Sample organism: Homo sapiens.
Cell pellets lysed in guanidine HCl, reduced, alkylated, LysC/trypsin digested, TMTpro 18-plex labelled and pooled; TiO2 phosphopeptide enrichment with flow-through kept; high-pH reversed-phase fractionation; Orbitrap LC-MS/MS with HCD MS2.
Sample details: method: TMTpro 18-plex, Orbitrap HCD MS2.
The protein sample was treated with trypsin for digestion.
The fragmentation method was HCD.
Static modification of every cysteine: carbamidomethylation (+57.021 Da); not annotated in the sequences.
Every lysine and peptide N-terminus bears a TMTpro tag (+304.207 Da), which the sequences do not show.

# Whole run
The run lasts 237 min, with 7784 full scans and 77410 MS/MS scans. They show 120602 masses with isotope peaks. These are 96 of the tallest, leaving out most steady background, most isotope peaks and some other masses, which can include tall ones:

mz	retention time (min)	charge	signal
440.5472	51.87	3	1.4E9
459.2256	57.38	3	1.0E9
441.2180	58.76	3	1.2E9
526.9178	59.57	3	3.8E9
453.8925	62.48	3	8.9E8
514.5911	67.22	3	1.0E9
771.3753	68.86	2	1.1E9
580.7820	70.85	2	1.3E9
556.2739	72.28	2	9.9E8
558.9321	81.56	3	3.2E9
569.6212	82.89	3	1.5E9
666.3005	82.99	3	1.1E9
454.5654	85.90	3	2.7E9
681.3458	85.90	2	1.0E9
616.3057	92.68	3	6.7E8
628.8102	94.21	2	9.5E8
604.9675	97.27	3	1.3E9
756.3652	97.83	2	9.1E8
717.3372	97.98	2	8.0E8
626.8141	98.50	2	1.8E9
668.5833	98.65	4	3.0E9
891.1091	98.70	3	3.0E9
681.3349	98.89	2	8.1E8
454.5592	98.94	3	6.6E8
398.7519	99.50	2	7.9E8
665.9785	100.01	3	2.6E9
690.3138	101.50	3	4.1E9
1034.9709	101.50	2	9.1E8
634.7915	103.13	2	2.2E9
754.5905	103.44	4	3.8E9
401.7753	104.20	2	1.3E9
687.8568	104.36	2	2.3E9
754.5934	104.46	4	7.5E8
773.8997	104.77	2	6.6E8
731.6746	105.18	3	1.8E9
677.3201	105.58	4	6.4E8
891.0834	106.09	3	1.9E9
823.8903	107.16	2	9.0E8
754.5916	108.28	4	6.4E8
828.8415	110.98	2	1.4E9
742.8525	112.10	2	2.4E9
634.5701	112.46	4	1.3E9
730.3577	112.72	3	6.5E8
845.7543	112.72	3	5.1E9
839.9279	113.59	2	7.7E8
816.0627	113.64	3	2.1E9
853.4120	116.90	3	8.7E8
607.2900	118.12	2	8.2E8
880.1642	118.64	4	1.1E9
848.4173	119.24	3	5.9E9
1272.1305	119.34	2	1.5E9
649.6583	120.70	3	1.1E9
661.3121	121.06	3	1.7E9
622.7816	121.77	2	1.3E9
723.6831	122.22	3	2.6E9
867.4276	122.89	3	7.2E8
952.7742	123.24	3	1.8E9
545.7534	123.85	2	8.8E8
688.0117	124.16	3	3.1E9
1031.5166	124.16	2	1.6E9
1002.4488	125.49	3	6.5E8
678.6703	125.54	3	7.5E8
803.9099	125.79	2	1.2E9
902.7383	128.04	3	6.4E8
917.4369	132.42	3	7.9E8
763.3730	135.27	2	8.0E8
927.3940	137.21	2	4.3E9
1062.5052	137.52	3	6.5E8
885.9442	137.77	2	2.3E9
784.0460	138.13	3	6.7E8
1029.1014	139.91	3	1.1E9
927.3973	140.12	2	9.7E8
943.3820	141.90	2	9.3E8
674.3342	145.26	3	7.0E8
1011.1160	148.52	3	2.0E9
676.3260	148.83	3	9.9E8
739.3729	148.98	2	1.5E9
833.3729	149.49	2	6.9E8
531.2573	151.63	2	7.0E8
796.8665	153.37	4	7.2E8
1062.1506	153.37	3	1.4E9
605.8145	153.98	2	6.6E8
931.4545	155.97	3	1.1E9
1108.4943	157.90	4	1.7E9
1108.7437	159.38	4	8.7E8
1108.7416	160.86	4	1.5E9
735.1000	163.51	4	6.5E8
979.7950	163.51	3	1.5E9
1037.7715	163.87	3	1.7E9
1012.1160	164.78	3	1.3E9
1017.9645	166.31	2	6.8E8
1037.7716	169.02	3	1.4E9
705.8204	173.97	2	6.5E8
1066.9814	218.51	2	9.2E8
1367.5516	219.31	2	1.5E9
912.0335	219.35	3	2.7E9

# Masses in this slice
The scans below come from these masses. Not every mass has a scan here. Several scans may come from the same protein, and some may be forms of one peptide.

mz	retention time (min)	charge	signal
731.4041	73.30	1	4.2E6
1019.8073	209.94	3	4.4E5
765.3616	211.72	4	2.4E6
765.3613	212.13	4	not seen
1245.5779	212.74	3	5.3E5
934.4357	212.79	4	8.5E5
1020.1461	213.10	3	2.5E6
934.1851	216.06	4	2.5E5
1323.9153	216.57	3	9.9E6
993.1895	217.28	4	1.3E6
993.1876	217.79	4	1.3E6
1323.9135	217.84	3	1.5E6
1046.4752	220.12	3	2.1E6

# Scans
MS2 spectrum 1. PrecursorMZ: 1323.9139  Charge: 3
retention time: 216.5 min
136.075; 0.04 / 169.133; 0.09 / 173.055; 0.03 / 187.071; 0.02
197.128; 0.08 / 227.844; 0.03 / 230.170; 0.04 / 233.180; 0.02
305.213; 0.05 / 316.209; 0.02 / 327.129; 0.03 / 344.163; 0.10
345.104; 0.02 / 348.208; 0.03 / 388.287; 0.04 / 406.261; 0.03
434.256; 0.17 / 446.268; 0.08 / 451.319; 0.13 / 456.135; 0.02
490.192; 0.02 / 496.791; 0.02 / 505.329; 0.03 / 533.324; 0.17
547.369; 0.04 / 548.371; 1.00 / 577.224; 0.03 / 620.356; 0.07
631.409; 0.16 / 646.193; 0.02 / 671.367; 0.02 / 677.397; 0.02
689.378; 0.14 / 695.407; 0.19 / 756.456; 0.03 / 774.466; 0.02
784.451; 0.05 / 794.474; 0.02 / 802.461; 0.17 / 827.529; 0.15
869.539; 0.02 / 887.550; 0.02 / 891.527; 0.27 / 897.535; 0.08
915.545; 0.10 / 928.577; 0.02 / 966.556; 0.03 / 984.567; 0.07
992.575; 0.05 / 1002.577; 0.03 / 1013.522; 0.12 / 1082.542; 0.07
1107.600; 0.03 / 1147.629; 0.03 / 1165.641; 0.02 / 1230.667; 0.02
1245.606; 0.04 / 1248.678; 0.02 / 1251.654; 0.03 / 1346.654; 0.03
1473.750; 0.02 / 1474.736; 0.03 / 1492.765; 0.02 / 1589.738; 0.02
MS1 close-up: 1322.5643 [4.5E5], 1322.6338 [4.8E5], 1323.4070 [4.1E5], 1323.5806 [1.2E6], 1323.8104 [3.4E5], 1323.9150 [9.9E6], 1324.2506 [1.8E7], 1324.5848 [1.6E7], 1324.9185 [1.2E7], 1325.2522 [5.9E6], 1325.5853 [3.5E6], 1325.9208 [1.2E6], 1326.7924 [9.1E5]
Best candidate: EVSS(ph)LLSYT(ph)QDLTGDGDGEDGDGSDTPVM(ox)PK
Match confidence: medium, 80%
Alternative assignments: EVSS(ph)LLS(ph)YTQDLTGDGDGEDGDGSDTPVM(ox)PK, very low, 5%; EVSS(ph)LLSYTQDLT(ph)GDGDGEDGDGSDTPVM(ox)PK, very low, 5%; EVSS(ph)LLSY(ph)TQDLTGDGDGEDGDGSDTPVM(ox)PK, very low, 5%
The peaks do not settle the modification site.
Source protein: DNA (cytosine-5)-methyltransferase 3B (DNMT3B, Q9UBC3)
Interpreted peaks (best match):
ion	m/z
y1	451.319
y2	548.371
y3	695.407
y3^2	348.208
y4	794.474
y5	891.527
y5^2	446.268
y6	992.575
y6^2	496.791
y7	1107.600
y9	1251.654
b1	434.256
b2	533.324
b3	620.356
b6	1013.522
y3-64	631.409
y3-18	677.397
y3-64^2	316.209
y5-64	827.529
y6-64	928.577
y12-64	1474.736
b4-98	689.378
b5-98	802.461
b6-98	915.545
b7-98	1002.577
b7-18	1082.542
b8-98	1165.641
b8-18	1245.606
b9-98	1346.654
b11-98	1589.738
a1	406.261
a2	505.329
int PV-28	169.133
int GD	173.055
int GE	187.071
int PV	197.128
int PVM(ox)	344.163
int GDGD	345.104
immonium Y	136.075
whole tag	305.213

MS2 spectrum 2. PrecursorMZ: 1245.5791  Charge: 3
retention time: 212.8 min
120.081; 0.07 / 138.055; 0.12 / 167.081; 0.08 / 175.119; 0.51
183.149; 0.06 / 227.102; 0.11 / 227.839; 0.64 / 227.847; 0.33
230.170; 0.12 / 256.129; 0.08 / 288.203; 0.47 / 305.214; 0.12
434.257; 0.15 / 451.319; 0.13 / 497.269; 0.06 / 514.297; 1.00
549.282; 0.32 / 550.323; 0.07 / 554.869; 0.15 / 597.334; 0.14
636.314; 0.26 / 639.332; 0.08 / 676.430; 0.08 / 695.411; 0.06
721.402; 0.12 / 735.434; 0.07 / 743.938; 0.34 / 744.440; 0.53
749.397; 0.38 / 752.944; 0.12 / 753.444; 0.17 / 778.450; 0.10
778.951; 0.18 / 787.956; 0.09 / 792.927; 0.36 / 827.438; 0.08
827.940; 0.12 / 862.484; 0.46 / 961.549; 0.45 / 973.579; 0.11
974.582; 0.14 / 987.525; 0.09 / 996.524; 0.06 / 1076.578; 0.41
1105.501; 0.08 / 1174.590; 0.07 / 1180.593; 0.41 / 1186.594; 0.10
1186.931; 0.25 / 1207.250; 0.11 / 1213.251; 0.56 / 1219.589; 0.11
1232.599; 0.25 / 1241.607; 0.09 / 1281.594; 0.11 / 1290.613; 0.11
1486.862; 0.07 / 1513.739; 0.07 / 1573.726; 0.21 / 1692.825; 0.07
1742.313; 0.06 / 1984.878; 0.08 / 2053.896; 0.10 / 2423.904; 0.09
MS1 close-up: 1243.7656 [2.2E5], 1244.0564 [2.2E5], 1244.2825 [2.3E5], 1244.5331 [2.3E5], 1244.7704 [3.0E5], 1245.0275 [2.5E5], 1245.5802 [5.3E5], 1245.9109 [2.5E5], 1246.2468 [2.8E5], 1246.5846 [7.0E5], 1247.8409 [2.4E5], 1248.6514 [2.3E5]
Best candidate: EDSILVN(deam)GACS(ph)DQSSDSPPILEAIRT(ph)PEIR
Match confidence: low, 55%
Alternative assignments: EDSILVNGACSDQSSDS(ph)PPILEAIRT(ph)PEIR isolated at M+1, very low, 35%
Source protein: DNA (cytosine-5)-methyltransferase 3B (DNMT3B, Q9UBC3)
Interpreted peaks (best match):
ion	m/z
y1	175.119
y2	288.203
y4	514.297
y10^2	639.332
y13^2	792.927
b1	434.257
b2	549.282
b3	636.314
b4	749.397
b5	862.484
b6	961.549
b7	1076.578
y4-17	497.269
y5-98	597.334
y12-98^2	695.411
y13-98	1486.862
y13-98^2	743.938
y14-18^2	827.438
a4	721.402
int PE	227.102
int PPILE	550.323
whole tag	305.214
y13-98^2 M+1	744.440
y14-18^2 M+1	827.940

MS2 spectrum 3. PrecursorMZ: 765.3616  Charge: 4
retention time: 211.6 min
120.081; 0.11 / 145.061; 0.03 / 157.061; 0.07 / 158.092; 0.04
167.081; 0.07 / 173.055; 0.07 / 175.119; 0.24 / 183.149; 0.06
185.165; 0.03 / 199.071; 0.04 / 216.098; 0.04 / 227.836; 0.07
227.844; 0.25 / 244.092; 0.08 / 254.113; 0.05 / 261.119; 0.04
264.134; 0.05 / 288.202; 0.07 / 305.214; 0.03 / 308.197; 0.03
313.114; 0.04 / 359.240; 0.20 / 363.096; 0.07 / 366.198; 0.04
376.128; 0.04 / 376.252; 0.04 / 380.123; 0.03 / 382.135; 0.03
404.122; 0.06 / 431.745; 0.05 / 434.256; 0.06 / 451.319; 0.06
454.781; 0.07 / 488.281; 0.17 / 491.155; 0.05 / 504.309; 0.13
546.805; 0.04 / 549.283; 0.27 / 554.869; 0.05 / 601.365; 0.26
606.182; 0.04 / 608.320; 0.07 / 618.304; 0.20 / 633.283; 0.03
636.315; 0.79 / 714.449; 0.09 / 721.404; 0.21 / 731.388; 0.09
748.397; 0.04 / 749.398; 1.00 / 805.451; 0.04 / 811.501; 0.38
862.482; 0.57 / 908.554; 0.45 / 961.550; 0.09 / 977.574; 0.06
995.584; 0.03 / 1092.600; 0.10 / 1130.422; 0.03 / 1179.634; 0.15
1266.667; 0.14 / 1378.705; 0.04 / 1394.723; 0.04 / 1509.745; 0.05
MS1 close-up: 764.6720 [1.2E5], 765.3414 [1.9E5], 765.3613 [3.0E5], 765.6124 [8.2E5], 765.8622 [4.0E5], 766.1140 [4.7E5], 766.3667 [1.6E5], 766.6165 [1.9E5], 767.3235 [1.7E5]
Best candidate: EDSILVNGACSDQSSDS(ph)PPILEAIR isolated at M+1
Match confidence: low, 55%
Alternative assignments: EDSILVN(deam)GACSDQSS(ph)DSPPILEAIR, very low, 35%
Source protein: DNA (cytosine-5)-methyltransferase 3B (DNMT3B, Q9UBC3)
Interpreted peaks (best match):
ion	m/z
y1	175.119
y2	288.202
y3	359.240
y4	488.281
y5	601.365
y6	714.449
y7	811.501
y8	908.554
y8^2	454.781
b1	434.256
b2	549.283
b3	636.315
b4	749.398
b5	862.482
b6	961.550
y1-17	158.092
y9-98	977.574
y10-98	1092.600
y10-98^2	546.805
y11-98	1179.634
y12-98	1266.667
y13-98	1394.723
y14-98	1509.745
b3-18	618.304
b4-18	731.388
a3	608.320
a4	721.404
int QS	216.098
int DQ	244.092
int PPI	308.197
int CSD	363.096
int GACS	376.128
int CSDQ	491.155
whole tag	305.214

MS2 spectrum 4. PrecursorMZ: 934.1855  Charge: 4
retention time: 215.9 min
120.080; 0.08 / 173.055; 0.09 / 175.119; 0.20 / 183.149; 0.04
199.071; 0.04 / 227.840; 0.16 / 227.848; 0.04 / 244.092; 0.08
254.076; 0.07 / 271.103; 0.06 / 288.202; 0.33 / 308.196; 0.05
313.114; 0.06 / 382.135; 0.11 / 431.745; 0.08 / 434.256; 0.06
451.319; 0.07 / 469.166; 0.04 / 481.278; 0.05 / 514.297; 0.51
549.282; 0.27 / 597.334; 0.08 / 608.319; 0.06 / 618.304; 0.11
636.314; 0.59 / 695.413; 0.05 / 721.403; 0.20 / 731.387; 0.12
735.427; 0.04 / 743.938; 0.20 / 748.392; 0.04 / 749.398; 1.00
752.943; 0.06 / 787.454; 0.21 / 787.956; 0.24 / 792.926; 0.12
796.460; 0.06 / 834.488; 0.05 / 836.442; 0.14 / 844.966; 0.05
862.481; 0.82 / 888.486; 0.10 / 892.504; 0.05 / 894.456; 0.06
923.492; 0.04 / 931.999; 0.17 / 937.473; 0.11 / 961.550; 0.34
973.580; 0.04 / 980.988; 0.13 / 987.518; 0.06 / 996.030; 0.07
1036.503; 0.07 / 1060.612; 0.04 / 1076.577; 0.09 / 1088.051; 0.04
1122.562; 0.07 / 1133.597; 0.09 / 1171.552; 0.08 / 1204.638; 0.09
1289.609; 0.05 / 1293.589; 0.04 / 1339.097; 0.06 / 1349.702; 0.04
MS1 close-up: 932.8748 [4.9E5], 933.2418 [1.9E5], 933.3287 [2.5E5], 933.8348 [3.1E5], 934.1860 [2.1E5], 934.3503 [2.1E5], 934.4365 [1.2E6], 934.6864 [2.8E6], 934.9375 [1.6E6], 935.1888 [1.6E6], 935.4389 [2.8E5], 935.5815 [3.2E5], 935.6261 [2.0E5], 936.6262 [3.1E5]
Best candidate: EDSILVNGACS(ph)DQSSDSPPILEAIRT(ph)PEIR
Match confidence: high, 99%
Source protein: DNA (cytosine-5)-methyltransferase 3B (DNMT3B, Q9UBC3)
Interpreted peaks:
ion	m/z
y1	175.119
y2	288.202
y4	514.297
y13^2	792.926
y14^2	836.442
y16^2	937.473
y17^2	980.988
b1	434.256
b2	549.282
b3	636.314
b4	749.398
b5	862.481
b6	961.550
y5-98	597.334
y12-98^2	695.413
y13-98^2	743.938
y14-98^2	787.454
y15-98^2	844.966
y16-98^2	888.486
y17-98^2	931.999
y18-98^2	996.030
y18-17^2	1036.503
b3-18	618.304
b4-18	731.387
a3	608.319
a4	721.403
a5	834.488
int DQ	244.092
int PPI	308.196
y14-98^2 M+1	787.956

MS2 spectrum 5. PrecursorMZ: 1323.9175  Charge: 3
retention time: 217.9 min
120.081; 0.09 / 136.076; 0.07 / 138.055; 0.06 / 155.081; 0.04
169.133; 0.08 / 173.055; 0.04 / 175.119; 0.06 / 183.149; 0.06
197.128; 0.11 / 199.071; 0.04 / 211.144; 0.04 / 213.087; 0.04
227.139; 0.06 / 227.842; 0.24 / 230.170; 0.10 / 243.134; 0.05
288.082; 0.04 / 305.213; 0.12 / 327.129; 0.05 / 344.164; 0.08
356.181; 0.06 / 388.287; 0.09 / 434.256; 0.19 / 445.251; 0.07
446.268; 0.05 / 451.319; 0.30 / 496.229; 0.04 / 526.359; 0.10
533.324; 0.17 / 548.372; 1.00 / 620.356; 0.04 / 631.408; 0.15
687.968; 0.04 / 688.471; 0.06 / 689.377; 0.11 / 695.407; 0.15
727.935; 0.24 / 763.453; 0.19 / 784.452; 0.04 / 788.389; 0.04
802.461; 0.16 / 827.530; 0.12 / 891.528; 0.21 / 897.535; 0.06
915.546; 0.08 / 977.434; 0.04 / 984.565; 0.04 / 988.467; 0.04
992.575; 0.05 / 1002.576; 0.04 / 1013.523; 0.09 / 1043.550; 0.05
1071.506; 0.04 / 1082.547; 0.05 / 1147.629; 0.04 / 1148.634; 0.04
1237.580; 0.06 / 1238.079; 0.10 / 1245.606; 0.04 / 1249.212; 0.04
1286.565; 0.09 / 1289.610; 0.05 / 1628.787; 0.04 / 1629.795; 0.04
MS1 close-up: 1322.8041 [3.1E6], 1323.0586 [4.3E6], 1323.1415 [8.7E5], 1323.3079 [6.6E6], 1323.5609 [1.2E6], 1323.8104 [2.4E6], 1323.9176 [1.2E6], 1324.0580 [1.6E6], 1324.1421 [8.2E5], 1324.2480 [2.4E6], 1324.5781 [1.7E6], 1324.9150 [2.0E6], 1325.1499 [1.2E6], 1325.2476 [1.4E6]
Best candidate: EVSS(ph)LLSYT(ph)QDLTGDGDGEDGDGSDTPVM(ox)PK
Match confidence: very low, 20%
Alternative assignments: EVSS(ph)LLSYTQDLT(ph)GDGDGEDGDGSDTPVM(ox)PK, very low, 20%; EVSS(ph)LLS(ph)YTQDLTGDGDGEDGDGSDTPVM(ox)PK, very low, 20%; EVSS(ph)LLSY(ph)TQDLTGDGDGEDGDGSDTPVM(ox)PK, very low, 15%
The peaks do not settle the modification site.
Source protein: DNA (cytosine-5)-methyltransferase 3B (DNMT3B, Q9UBC3), if the peptide is right
Interpreted peaks (best match):
ion	m/z
y1	451.319
y2	548.372
y3	695.407
y5	891.528
y5^2	446.268
y6	992.575
b1	434.256
b2	533.324
b3	620.356
b6	1013.523
y3-64	631.408
y5-64	827.530
b4-98	689.377
b5-98	802.461
b6-98	915.546
b7-98	1002.576
b7-18	1082.547
b8-18	1245.606
int PV-28	169.133
int GD	173.055
int PV	197.128
int DGD	288.082
int PVM(ox)	344.164
immonium Y	136.076
whole tag	305.213

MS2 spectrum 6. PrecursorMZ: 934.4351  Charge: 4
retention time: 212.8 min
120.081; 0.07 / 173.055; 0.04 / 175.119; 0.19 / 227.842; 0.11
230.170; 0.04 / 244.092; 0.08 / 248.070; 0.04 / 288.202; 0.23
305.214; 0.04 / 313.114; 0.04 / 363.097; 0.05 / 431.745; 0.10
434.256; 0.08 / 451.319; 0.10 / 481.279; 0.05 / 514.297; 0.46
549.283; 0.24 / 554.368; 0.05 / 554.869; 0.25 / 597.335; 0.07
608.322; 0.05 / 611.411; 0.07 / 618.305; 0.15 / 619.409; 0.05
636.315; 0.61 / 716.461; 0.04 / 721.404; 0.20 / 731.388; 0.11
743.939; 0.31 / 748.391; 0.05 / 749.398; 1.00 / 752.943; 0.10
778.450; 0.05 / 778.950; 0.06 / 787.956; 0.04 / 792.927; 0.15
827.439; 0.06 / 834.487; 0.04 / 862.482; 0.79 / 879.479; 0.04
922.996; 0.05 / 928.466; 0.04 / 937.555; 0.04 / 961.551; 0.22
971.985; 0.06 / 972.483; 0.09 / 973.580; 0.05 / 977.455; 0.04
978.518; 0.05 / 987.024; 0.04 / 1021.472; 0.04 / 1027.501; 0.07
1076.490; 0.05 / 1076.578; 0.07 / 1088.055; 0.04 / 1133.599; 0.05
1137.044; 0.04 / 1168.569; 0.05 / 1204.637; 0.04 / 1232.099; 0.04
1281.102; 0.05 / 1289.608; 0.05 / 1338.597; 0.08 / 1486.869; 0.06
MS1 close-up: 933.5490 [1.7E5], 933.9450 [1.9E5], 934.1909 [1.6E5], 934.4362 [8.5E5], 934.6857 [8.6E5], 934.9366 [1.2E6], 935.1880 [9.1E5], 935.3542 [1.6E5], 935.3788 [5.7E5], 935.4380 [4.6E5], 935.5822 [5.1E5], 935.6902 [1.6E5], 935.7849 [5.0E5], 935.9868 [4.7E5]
Against scan 4, the neutral mass is about 1.00 Da heavier. Shared peaks include that scan's b3, b4, b5, b6, y1, y2, y4 and y13^2.
Best candidate: EDSILVN(deam)GACSDQSSDS(ph)PPILEAIRT(ph)PEIR
Match confidence: fairly high, 90%
Source protein: DNA (cytosine-5)-methyltransferase 3B (DNMT3B, Q9UBC3)
Interpreted peaks:
ion	m/z
y1	175.119
y2	288.202
y4	514.297
y13^2	792.927
y16^2	977.455
b1	434.256
b2	549.283
b3	636.315
b4	749.398
b5	862.482
b6	961.551
b7	1076.578
b8	1133.599
b9	1204.637
y5-98	597.335
y8-98	937.555
y13-98	1486.869
y13-98^2	743.939
y14-98^2	827.439
y16-98^2	928.466
y17-98^2	971.985
y18-17^2	1076.490
y20-98^2	1137.044
y24-98^2	1338.597
b3-18	618.305
b4-18	731.388
a3	608.322
a4	721.404
a5	834.487
int N(deam)G	173.055
int DQ	244.092
int CS	248.070
int CSD	363.097
whole tag	305.214
y17-98^2 M+1	972.483

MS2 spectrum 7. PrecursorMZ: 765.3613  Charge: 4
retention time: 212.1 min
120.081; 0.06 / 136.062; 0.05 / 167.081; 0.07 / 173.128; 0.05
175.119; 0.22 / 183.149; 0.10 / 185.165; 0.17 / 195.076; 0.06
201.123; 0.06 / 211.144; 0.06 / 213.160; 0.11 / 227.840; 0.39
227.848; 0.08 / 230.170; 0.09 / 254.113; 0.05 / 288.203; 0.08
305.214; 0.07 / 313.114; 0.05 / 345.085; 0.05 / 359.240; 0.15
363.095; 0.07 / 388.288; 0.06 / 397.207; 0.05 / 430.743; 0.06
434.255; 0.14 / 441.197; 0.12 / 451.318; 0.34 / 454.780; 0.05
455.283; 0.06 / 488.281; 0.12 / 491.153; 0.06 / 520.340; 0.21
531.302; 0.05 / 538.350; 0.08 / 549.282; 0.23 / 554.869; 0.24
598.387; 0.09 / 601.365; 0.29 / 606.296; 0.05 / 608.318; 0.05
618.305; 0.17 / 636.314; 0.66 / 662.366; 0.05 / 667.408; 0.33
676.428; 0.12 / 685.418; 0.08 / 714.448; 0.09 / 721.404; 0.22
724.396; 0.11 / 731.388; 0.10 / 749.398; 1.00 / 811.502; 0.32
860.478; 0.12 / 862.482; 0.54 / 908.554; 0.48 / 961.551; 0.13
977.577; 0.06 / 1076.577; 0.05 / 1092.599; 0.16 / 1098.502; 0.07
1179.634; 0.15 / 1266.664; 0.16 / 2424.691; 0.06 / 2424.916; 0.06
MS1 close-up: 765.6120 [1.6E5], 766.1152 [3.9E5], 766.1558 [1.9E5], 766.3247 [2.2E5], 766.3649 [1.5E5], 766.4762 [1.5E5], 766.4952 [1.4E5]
Best candidate: EDSILVNGACSDQSSDS(ph)PPILEAIR isolated at M+1
Match confidence: medium, 80%
Alternative assignments: EDSILVN(deam)GACS(ph)DQSSDSPPILEAIR, very low, 10%
Source protein: DNA (cytosine-5)-methyltransferase 3B (DNMT3B, Q9UBC3)
Interpreted peaks (best match):
ion	m/z
y1	175.119
y2	288.203
y3	359.240
y4	488.281
y5	601.365
y6	714.448
y7	811.502
y8	908.554
y8^2	454.780
b1	434.255
b2	549.282
b3	636.314
b4	749.398
b5	862.482
b6	961.551
y9-98	977.577
y10-98	1092.599
y11-98	1179.634
y12-98	1266.664
b3-18	618.305
b4-18	731.388
a3	608.318
a4	721.404
int SI-28	173.128
int PI-28	183.149
int LV-28	185.165
int SI	201.123
int PI	211.144
int LV	213.160
int CSD-18	345.085
int CSD	363.095
int CSDQ	491.153
whole tag	305.214
y8^2 M+1	455.283

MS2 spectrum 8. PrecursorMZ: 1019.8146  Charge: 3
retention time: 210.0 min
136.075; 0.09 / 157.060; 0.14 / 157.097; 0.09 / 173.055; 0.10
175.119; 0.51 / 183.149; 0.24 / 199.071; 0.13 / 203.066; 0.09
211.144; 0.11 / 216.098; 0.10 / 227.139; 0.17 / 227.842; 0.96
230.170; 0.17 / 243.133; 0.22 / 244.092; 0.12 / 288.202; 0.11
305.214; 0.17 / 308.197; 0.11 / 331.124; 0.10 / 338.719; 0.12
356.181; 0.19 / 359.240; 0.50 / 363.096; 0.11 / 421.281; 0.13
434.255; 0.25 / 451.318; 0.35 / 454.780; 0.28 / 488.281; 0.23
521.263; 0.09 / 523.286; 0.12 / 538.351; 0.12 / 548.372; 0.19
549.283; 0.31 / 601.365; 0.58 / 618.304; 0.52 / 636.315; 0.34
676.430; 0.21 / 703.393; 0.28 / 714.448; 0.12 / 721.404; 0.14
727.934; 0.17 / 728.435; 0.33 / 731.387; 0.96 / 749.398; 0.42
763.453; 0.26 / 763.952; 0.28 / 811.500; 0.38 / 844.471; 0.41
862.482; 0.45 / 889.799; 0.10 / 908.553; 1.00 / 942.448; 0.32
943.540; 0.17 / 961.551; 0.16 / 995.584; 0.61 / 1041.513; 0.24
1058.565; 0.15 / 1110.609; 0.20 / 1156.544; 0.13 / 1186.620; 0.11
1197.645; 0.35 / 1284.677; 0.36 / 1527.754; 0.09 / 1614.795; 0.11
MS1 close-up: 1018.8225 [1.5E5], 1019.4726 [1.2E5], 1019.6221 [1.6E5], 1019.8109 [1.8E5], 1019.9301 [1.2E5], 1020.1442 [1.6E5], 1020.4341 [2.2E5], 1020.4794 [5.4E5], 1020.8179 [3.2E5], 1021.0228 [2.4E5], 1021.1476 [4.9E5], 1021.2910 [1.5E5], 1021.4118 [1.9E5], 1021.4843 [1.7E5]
Against scan 4, this peptide measures about 676.29 Da lighter. Shared peaks include scan 4's b1, b2, b3, b4, b5, b6, y1 and y2. Moved by the same mass, divided by the ion's charge: that scan's y13^2 to 454.780 (y8^2 here).
Best candidate: EDSILVNGACS(ph)DQSSDSPPILEAIR
Match confidence: fairly high, 95%
Source protein: DNA (cytosine-5)-methyltransferase 3B (DNMT3B, Q9UBC3)
Interpreted peaks:
ion	m/z
y1	175.119
y2	288.202
y3	359.240
y4	488.281
y5	601.365
y6	714.448
y7	811.500
y8	908.553
y8^2	454.780
y9	995.584
y10	1110.609
y11	1197.645
y12	1284.677
y14	1527.754
b1	434.255
b2	549.283
b3	636.315
b4	749.398
b5	862.482
b6	961.551
b3-18	618.304
b4-18	731.387
b5-18	844.471
b6-18	943.540
b7-17	1058.565
b9-17	1186.620
a4	721.404
int PI-28	183.149
int DS	203.066
int PI	211.144
int QS	216.098
int LE	243.133
int DQ	244.092
int PPI	308.197
int DQS	331.124
int PPIL	421.281
whole tag	305.214

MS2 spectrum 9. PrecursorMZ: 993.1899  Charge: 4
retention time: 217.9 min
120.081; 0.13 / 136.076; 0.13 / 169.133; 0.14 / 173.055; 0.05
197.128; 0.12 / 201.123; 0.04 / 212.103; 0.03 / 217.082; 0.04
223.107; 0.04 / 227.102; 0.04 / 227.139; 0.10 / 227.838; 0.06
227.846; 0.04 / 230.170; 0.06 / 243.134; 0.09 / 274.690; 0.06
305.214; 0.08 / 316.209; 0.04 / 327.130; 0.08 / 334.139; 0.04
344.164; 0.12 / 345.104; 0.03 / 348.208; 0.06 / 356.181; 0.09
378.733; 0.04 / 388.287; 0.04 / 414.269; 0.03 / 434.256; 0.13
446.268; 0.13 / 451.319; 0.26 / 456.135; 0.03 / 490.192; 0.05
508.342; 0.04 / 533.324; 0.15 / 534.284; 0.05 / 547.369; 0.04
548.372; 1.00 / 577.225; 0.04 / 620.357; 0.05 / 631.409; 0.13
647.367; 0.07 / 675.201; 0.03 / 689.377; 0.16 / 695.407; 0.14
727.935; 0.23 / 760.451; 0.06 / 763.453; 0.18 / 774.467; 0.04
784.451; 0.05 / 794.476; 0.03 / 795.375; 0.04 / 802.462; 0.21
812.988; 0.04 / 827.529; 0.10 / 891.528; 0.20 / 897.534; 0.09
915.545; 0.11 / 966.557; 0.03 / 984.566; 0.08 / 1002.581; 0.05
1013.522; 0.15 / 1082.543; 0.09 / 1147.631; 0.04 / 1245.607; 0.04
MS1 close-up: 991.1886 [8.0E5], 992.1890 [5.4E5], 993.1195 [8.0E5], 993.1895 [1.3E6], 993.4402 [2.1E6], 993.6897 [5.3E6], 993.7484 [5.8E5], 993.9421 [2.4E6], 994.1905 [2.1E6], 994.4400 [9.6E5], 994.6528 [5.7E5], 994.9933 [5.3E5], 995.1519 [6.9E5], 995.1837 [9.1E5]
Best candidate: EVSS(ph)LLS(ph)YTQDLTGDGDGEDGDGSDTPVM(ox)PK
Match confidence: very low, 25%
Alternative assignments: EVSS(ph)LLSYT(ph)QDLTGDGDGEDGDGSDTPVM(ox)PK, very low, 25%; EVSS(ph)LLSY(ph)TQDLTGDGDGEDGDGSDTPVM(ox)PK, very low, 15%; EVSS(ph)LLSYTQDLTGDGDGEDGDGS(ph)DTPVM(ox)PK, very low, 10%
The peaks do not settle the modification site.
Source protein: DNA (cytosine-5)-methyltransferase 3B (DNMT3B, Q9UBC3), if the peptide is right
Interpreted peaks (best match):
ion	m/z
y1	451.319
y2	548.372
y2^2	274.690
y3	695.407
y3^2	348.208
y4	794.476
y5	891.528
y5^2	446.268
b1	434.256
b2	533.324
b3	620.357
b6	1013.522
y3-64	631.409
y3-64^2	316.209
y5-64	827.529
y5-64^2	414.269
b4-98	689.377
b5-98	802.462
b6-98	915.545
b7-98	1082.543
b8-98	1245.607
int PV-28	169.133
int GD	173.055
int PV	197.128
int DT	217.082
int PVM(ox)	344.164
int GDGD	345.104
immonium Y	136.076
whole tag	305.214

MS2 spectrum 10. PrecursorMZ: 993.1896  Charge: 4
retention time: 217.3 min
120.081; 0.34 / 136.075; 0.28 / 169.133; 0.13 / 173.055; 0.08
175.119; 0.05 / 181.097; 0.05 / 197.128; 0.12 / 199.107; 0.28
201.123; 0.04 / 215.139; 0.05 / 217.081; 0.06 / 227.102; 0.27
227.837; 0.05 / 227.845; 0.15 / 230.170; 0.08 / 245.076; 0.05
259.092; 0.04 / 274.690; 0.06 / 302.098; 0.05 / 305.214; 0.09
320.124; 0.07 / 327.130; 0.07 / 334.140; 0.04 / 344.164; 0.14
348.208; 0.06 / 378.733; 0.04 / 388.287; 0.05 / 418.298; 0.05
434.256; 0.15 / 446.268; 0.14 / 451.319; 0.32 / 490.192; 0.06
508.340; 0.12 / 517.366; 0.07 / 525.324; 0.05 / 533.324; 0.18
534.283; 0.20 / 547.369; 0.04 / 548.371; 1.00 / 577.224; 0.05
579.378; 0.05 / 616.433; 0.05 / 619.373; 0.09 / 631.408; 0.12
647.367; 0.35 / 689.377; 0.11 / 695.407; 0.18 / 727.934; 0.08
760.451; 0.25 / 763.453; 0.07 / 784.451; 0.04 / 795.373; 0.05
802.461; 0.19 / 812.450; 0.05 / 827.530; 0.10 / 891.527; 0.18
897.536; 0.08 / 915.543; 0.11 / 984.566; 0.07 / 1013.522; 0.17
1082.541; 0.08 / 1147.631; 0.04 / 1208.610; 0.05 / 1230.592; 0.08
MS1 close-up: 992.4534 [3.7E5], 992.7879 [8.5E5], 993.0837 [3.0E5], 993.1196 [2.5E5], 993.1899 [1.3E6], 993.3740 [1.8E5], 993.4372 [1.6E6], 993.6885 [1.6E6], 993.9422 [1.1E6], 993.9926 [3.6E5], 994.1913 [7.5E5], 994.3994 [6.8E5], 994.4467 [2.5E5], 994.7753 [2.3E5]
Best candidate: EVSS(ph)LLS(ph)YTQDLTGDGDGEDGDGSDTPVM(ox)PK
Match confidence: very low, 35%
Alternative assignments: EVS(ph)SLLS(ph)YTQDLTGDGDGEDGDGSDTPVM(ox)PK, very low, 25%; EVSS(ph)LLSYT(ph)QDLTGDGDGEDGDGSDTPVM(ox)PK, very low, 10%; EVS(ph)SLLSYT(ph)QDLTGDGDGEDGDGSDTPVM(ox)PK, very low, 5%
The peaks do not settle the modification site.
Source protein: DNA (cytosine-5)-methyltransferase 3B (DNMT3B, Q9UBC3), if the peptide is right
Interpreted peaks (best match):
ion	m/z
y1	451.319
y2	548.371
y2^2	274.690
y3	695.407
y3^2	348.208
y5	891.527
y5^2	446.268
b1	434.256
b2	533.324
b6	1013.522
y3-64	631.408
y5-64	827.530
b4-98	689.377
b5-98	802.461
b6-98	915.543
b7-98	1082.541
int PV-28	169.133
int GD	173.055
int TP-18	181.097
int PV	197.128
int TP	199.107
int LT	215.139
int DT	217.081
int ED	245.076
int DGE	302.098
int PVM(ox)	344.164
immonium Y	136.075
whole tag	305.214

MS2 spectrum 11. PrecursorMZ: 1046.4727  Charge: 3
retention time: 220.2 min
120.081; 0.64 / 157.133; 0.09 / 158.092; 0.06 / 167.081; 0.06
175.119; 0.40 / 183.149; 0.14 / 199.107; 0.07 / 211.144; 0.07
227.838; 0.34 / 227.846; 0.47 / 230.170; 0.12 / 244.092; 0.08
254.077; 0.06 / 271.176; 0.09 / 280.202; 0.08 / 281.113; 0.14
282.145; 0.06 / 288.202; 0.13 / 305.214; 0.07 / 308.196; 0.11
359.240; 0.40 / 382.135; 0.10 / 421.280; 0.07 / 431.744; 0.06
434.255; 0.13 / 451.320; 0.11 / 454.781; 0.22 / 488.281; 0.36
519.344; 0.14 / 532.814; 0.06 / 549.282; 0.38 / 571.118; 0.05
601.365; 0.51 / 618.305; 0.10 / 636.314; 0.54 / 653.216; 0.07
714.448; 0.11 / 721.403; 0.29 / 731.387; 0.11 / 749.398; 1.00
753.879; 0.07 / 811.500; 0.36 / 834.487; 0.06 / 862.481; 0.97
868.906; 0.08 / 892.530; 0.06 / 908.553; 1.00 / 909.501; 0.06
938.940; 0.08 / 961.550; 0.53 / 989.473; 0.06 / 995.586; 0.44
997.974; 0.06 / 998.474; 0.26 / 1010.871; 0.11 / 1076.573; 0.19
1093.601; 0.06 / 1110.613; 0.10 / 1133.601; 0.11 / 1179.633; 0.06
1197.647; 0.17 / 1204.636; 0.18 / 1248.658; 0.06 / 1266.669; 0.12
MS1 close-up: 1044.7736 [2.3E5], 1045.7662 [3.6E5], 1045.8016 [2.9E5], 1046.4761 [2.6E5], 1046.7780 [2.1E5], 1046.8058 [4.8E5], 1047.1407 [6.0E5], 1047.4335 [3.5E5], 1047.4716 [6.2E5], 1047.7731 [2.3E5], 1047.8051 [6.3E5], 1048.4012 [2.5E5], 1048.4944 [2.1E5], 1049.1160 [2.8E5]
Compared with scan 8, the neutral mass is about 79.97 Da heavier. Recurring here: that scan's y5, y6, y7, y8, y8^2, y9, y10 and y11.
Best candidate: EDSILVNGACS(ph)DQS(ph)SDSPPILEAIR
Match confidence: fairly high, 90%
Alternative assignments: EDSILVNGACS(ph)DQSS(ph)DSPPILEAIR, very low, 5%
The peaks do not settle the modification site.
Source protein: DNA (cytosine-5)-methyltransferase 3B (DNMT3B, Q9UBC3)
Interpreted peaks (best match):
ion	m/z
y1	175.119
y2	288.202
y3	359.240
y4	488.281
y5	601.365
y6	714.448
y7	811.500
y8	908.553
y8^2	454.781
y9	995.586
y10	1110.613
y11	1197.647
b1	434.255
b2	549.282
b3	636.314
b4	749.398
b5	862.481
b6	961.550
y1-17	158.092
y2-17	271.176
y11-18	1179.633
y12-98	1266.669
b3-18	618.305
b4-18	731.387
a4	721.403
a5	834.487
int PI-28	183.149
int PI	211.144
int DQ	244.092
int SPP	282.145
int PPI	308.196
int PPIL	421.280
int CS(ph)DQ	571.118
whole tag	305.214

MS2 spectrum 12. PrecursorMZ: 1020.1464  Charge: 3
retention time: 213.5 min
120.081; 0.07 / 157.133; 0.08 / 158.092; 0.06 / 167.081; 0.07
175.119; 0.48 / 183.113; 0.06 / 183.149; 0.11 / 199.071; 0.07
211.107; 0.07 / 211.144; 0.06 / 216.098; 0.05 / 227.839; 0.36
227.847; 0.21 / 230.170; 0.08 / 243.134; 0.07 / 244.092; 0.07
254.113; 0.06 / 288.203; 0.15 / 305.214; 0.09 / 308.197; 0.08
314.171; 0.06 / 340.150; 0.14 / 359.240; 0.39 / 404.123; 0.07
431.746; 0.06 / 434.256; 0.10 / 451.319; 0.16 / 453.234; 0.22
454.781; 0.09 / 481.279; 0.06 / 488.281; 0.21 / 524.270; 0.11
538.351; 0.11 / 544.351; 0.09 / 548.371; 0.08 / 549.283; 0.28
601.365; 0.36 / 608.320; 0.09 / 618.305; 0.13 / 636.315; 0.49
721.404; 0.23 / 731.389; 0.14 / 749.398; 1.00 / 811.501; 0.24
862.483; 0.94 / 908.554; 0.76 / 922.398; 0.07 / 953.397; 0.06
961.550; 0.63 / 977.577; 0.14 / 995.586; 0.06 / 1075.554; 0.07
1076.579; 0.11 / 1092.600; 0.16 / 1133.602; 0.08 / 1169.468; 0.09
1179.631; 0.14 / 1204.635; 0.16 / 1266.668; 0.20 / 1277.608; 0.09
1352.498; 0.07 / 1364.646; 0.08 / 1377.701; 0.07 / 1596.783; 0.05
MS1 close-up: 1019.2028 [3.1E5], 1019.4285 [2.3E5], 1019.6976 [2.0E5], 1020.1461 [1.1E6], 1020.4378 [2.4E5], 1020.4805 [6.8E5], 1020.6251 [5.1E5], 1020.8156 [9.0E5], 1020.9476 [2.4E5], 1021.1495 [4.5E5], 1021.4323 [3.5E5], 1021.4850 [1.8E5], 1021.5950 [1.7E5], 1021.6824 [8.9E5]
Compared with scan 8, this peptide measures about 1.00 Da heavier. The peaks in common include scan 8's y1, y2, y3, y4, y5, y7, y8 and y8^2.
Best candidate: EDSILVN(deam)GACSDQSSDS(ph)PPILEAIR
Match confidence: fairly high, 90%
Source protein: DNA (cytosine-5)-methyltransferase 3B (DNMT3B, Q9UBC3)
Interpreted peaks:
ion	m/z
y1	175.119
y2	288.203
y3	359.240
y4	488.281
y5	601.365
y7	811.501
y8	908.554
y8^2	454.781
y9	1075.554
y11	1277.608
b1	434.256
b2	549.283
b3	636.315
b4	749.398
b5	862.483
b6	961.550
b7	1076.579
b8	1133.602
b9	1204.635
y1-17	158.092
y9-98	977.577
y10-98	1092.600
y11-98	1179.631
y12-98	1266.668
y15-98	1596.783
b3-18	618.305
b4-18	731.389
a3	608.320
a4	721.404
int PI-28	183.149
int PI	211.144
int QS	216.098
int LE	243.134
int DQ	244.092
int PPI	308.197
int LEA	314.171
int N(deam)GAC	404.123
whole tag	305.214

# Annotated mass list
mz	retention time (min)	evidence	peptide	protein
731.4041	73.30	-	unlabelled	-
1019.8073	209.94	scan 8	EDSILVNGACS(ph)DQSSDSPPILEAIR	DNMT3B
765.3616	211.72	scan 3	EDSILVNGACSDQSSDS(ph)PPILEAIR isolated at M+1 (modification uncertain)	DNMT3B
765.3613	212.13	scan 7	EDSILVNGACSDQSSDS(ph)PPILEAIR isolated at M+1 (modification uncertain)	DNMT3B
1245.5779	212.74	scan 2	EDSILVN(deam)GACS(ph)DQSSDSPPILEAIRT(ph)PEIR (modification uncertain)	DNMT3B
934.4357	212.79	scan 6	EDSILVN(deam)GACSDQSSDS(ph)PPILEAIRT(ph)PEIR	DNMT3B
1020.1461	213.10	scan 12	EDSILVN(deam)GACSDQSSDS(ph)PPILEAIR	DNMT3B
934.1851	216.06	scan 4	EDSILVNGACS(ph)DQSSDSPPILEAIRT(ph)PEIR	DNMT3B
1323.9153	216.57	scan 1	EVSS(ph)LLSYT(ph)QDLTGDGDGEDGDGSDTPVM(ox)PK (site uncertain)	DNMT3B
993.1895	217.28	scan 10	EVSS(ph)LLS(ph)YTQDLTGDGDGEDGDGSDTPVM(ox)PK (only a guess)	DNMT3B, if the peptide is right
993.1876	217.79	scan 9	EVSS(ph)LLS(ph)YTQDLTGDGDGEDGDGSDTPVM(ox)PK (only a guess)	DNMT3B, if the peptide is right
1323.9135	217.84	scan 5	EVSS(ph)LLSYT(ph)QDLTGDGDGEDGDGSDTPVM(ox)PK (only a guess)	DNMT3B, if the peptide is right
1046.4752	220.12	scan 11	EDSILVNGACS(ph)DQS(ph)SDSPPILEAIR (site uncertain)	DNMT3B

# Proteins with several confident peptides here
- Scans 1, 2, 3, 4, 6, 7, 8, 11 and 12: 3 peptides of DNA (cytosine-5)-methyltransferase 3B (DNMT3B, Q9UBC3). These scans cover residues 18-47 and 59-89 of its 853 residues. Scans 5, 9 and 10 may belong here too.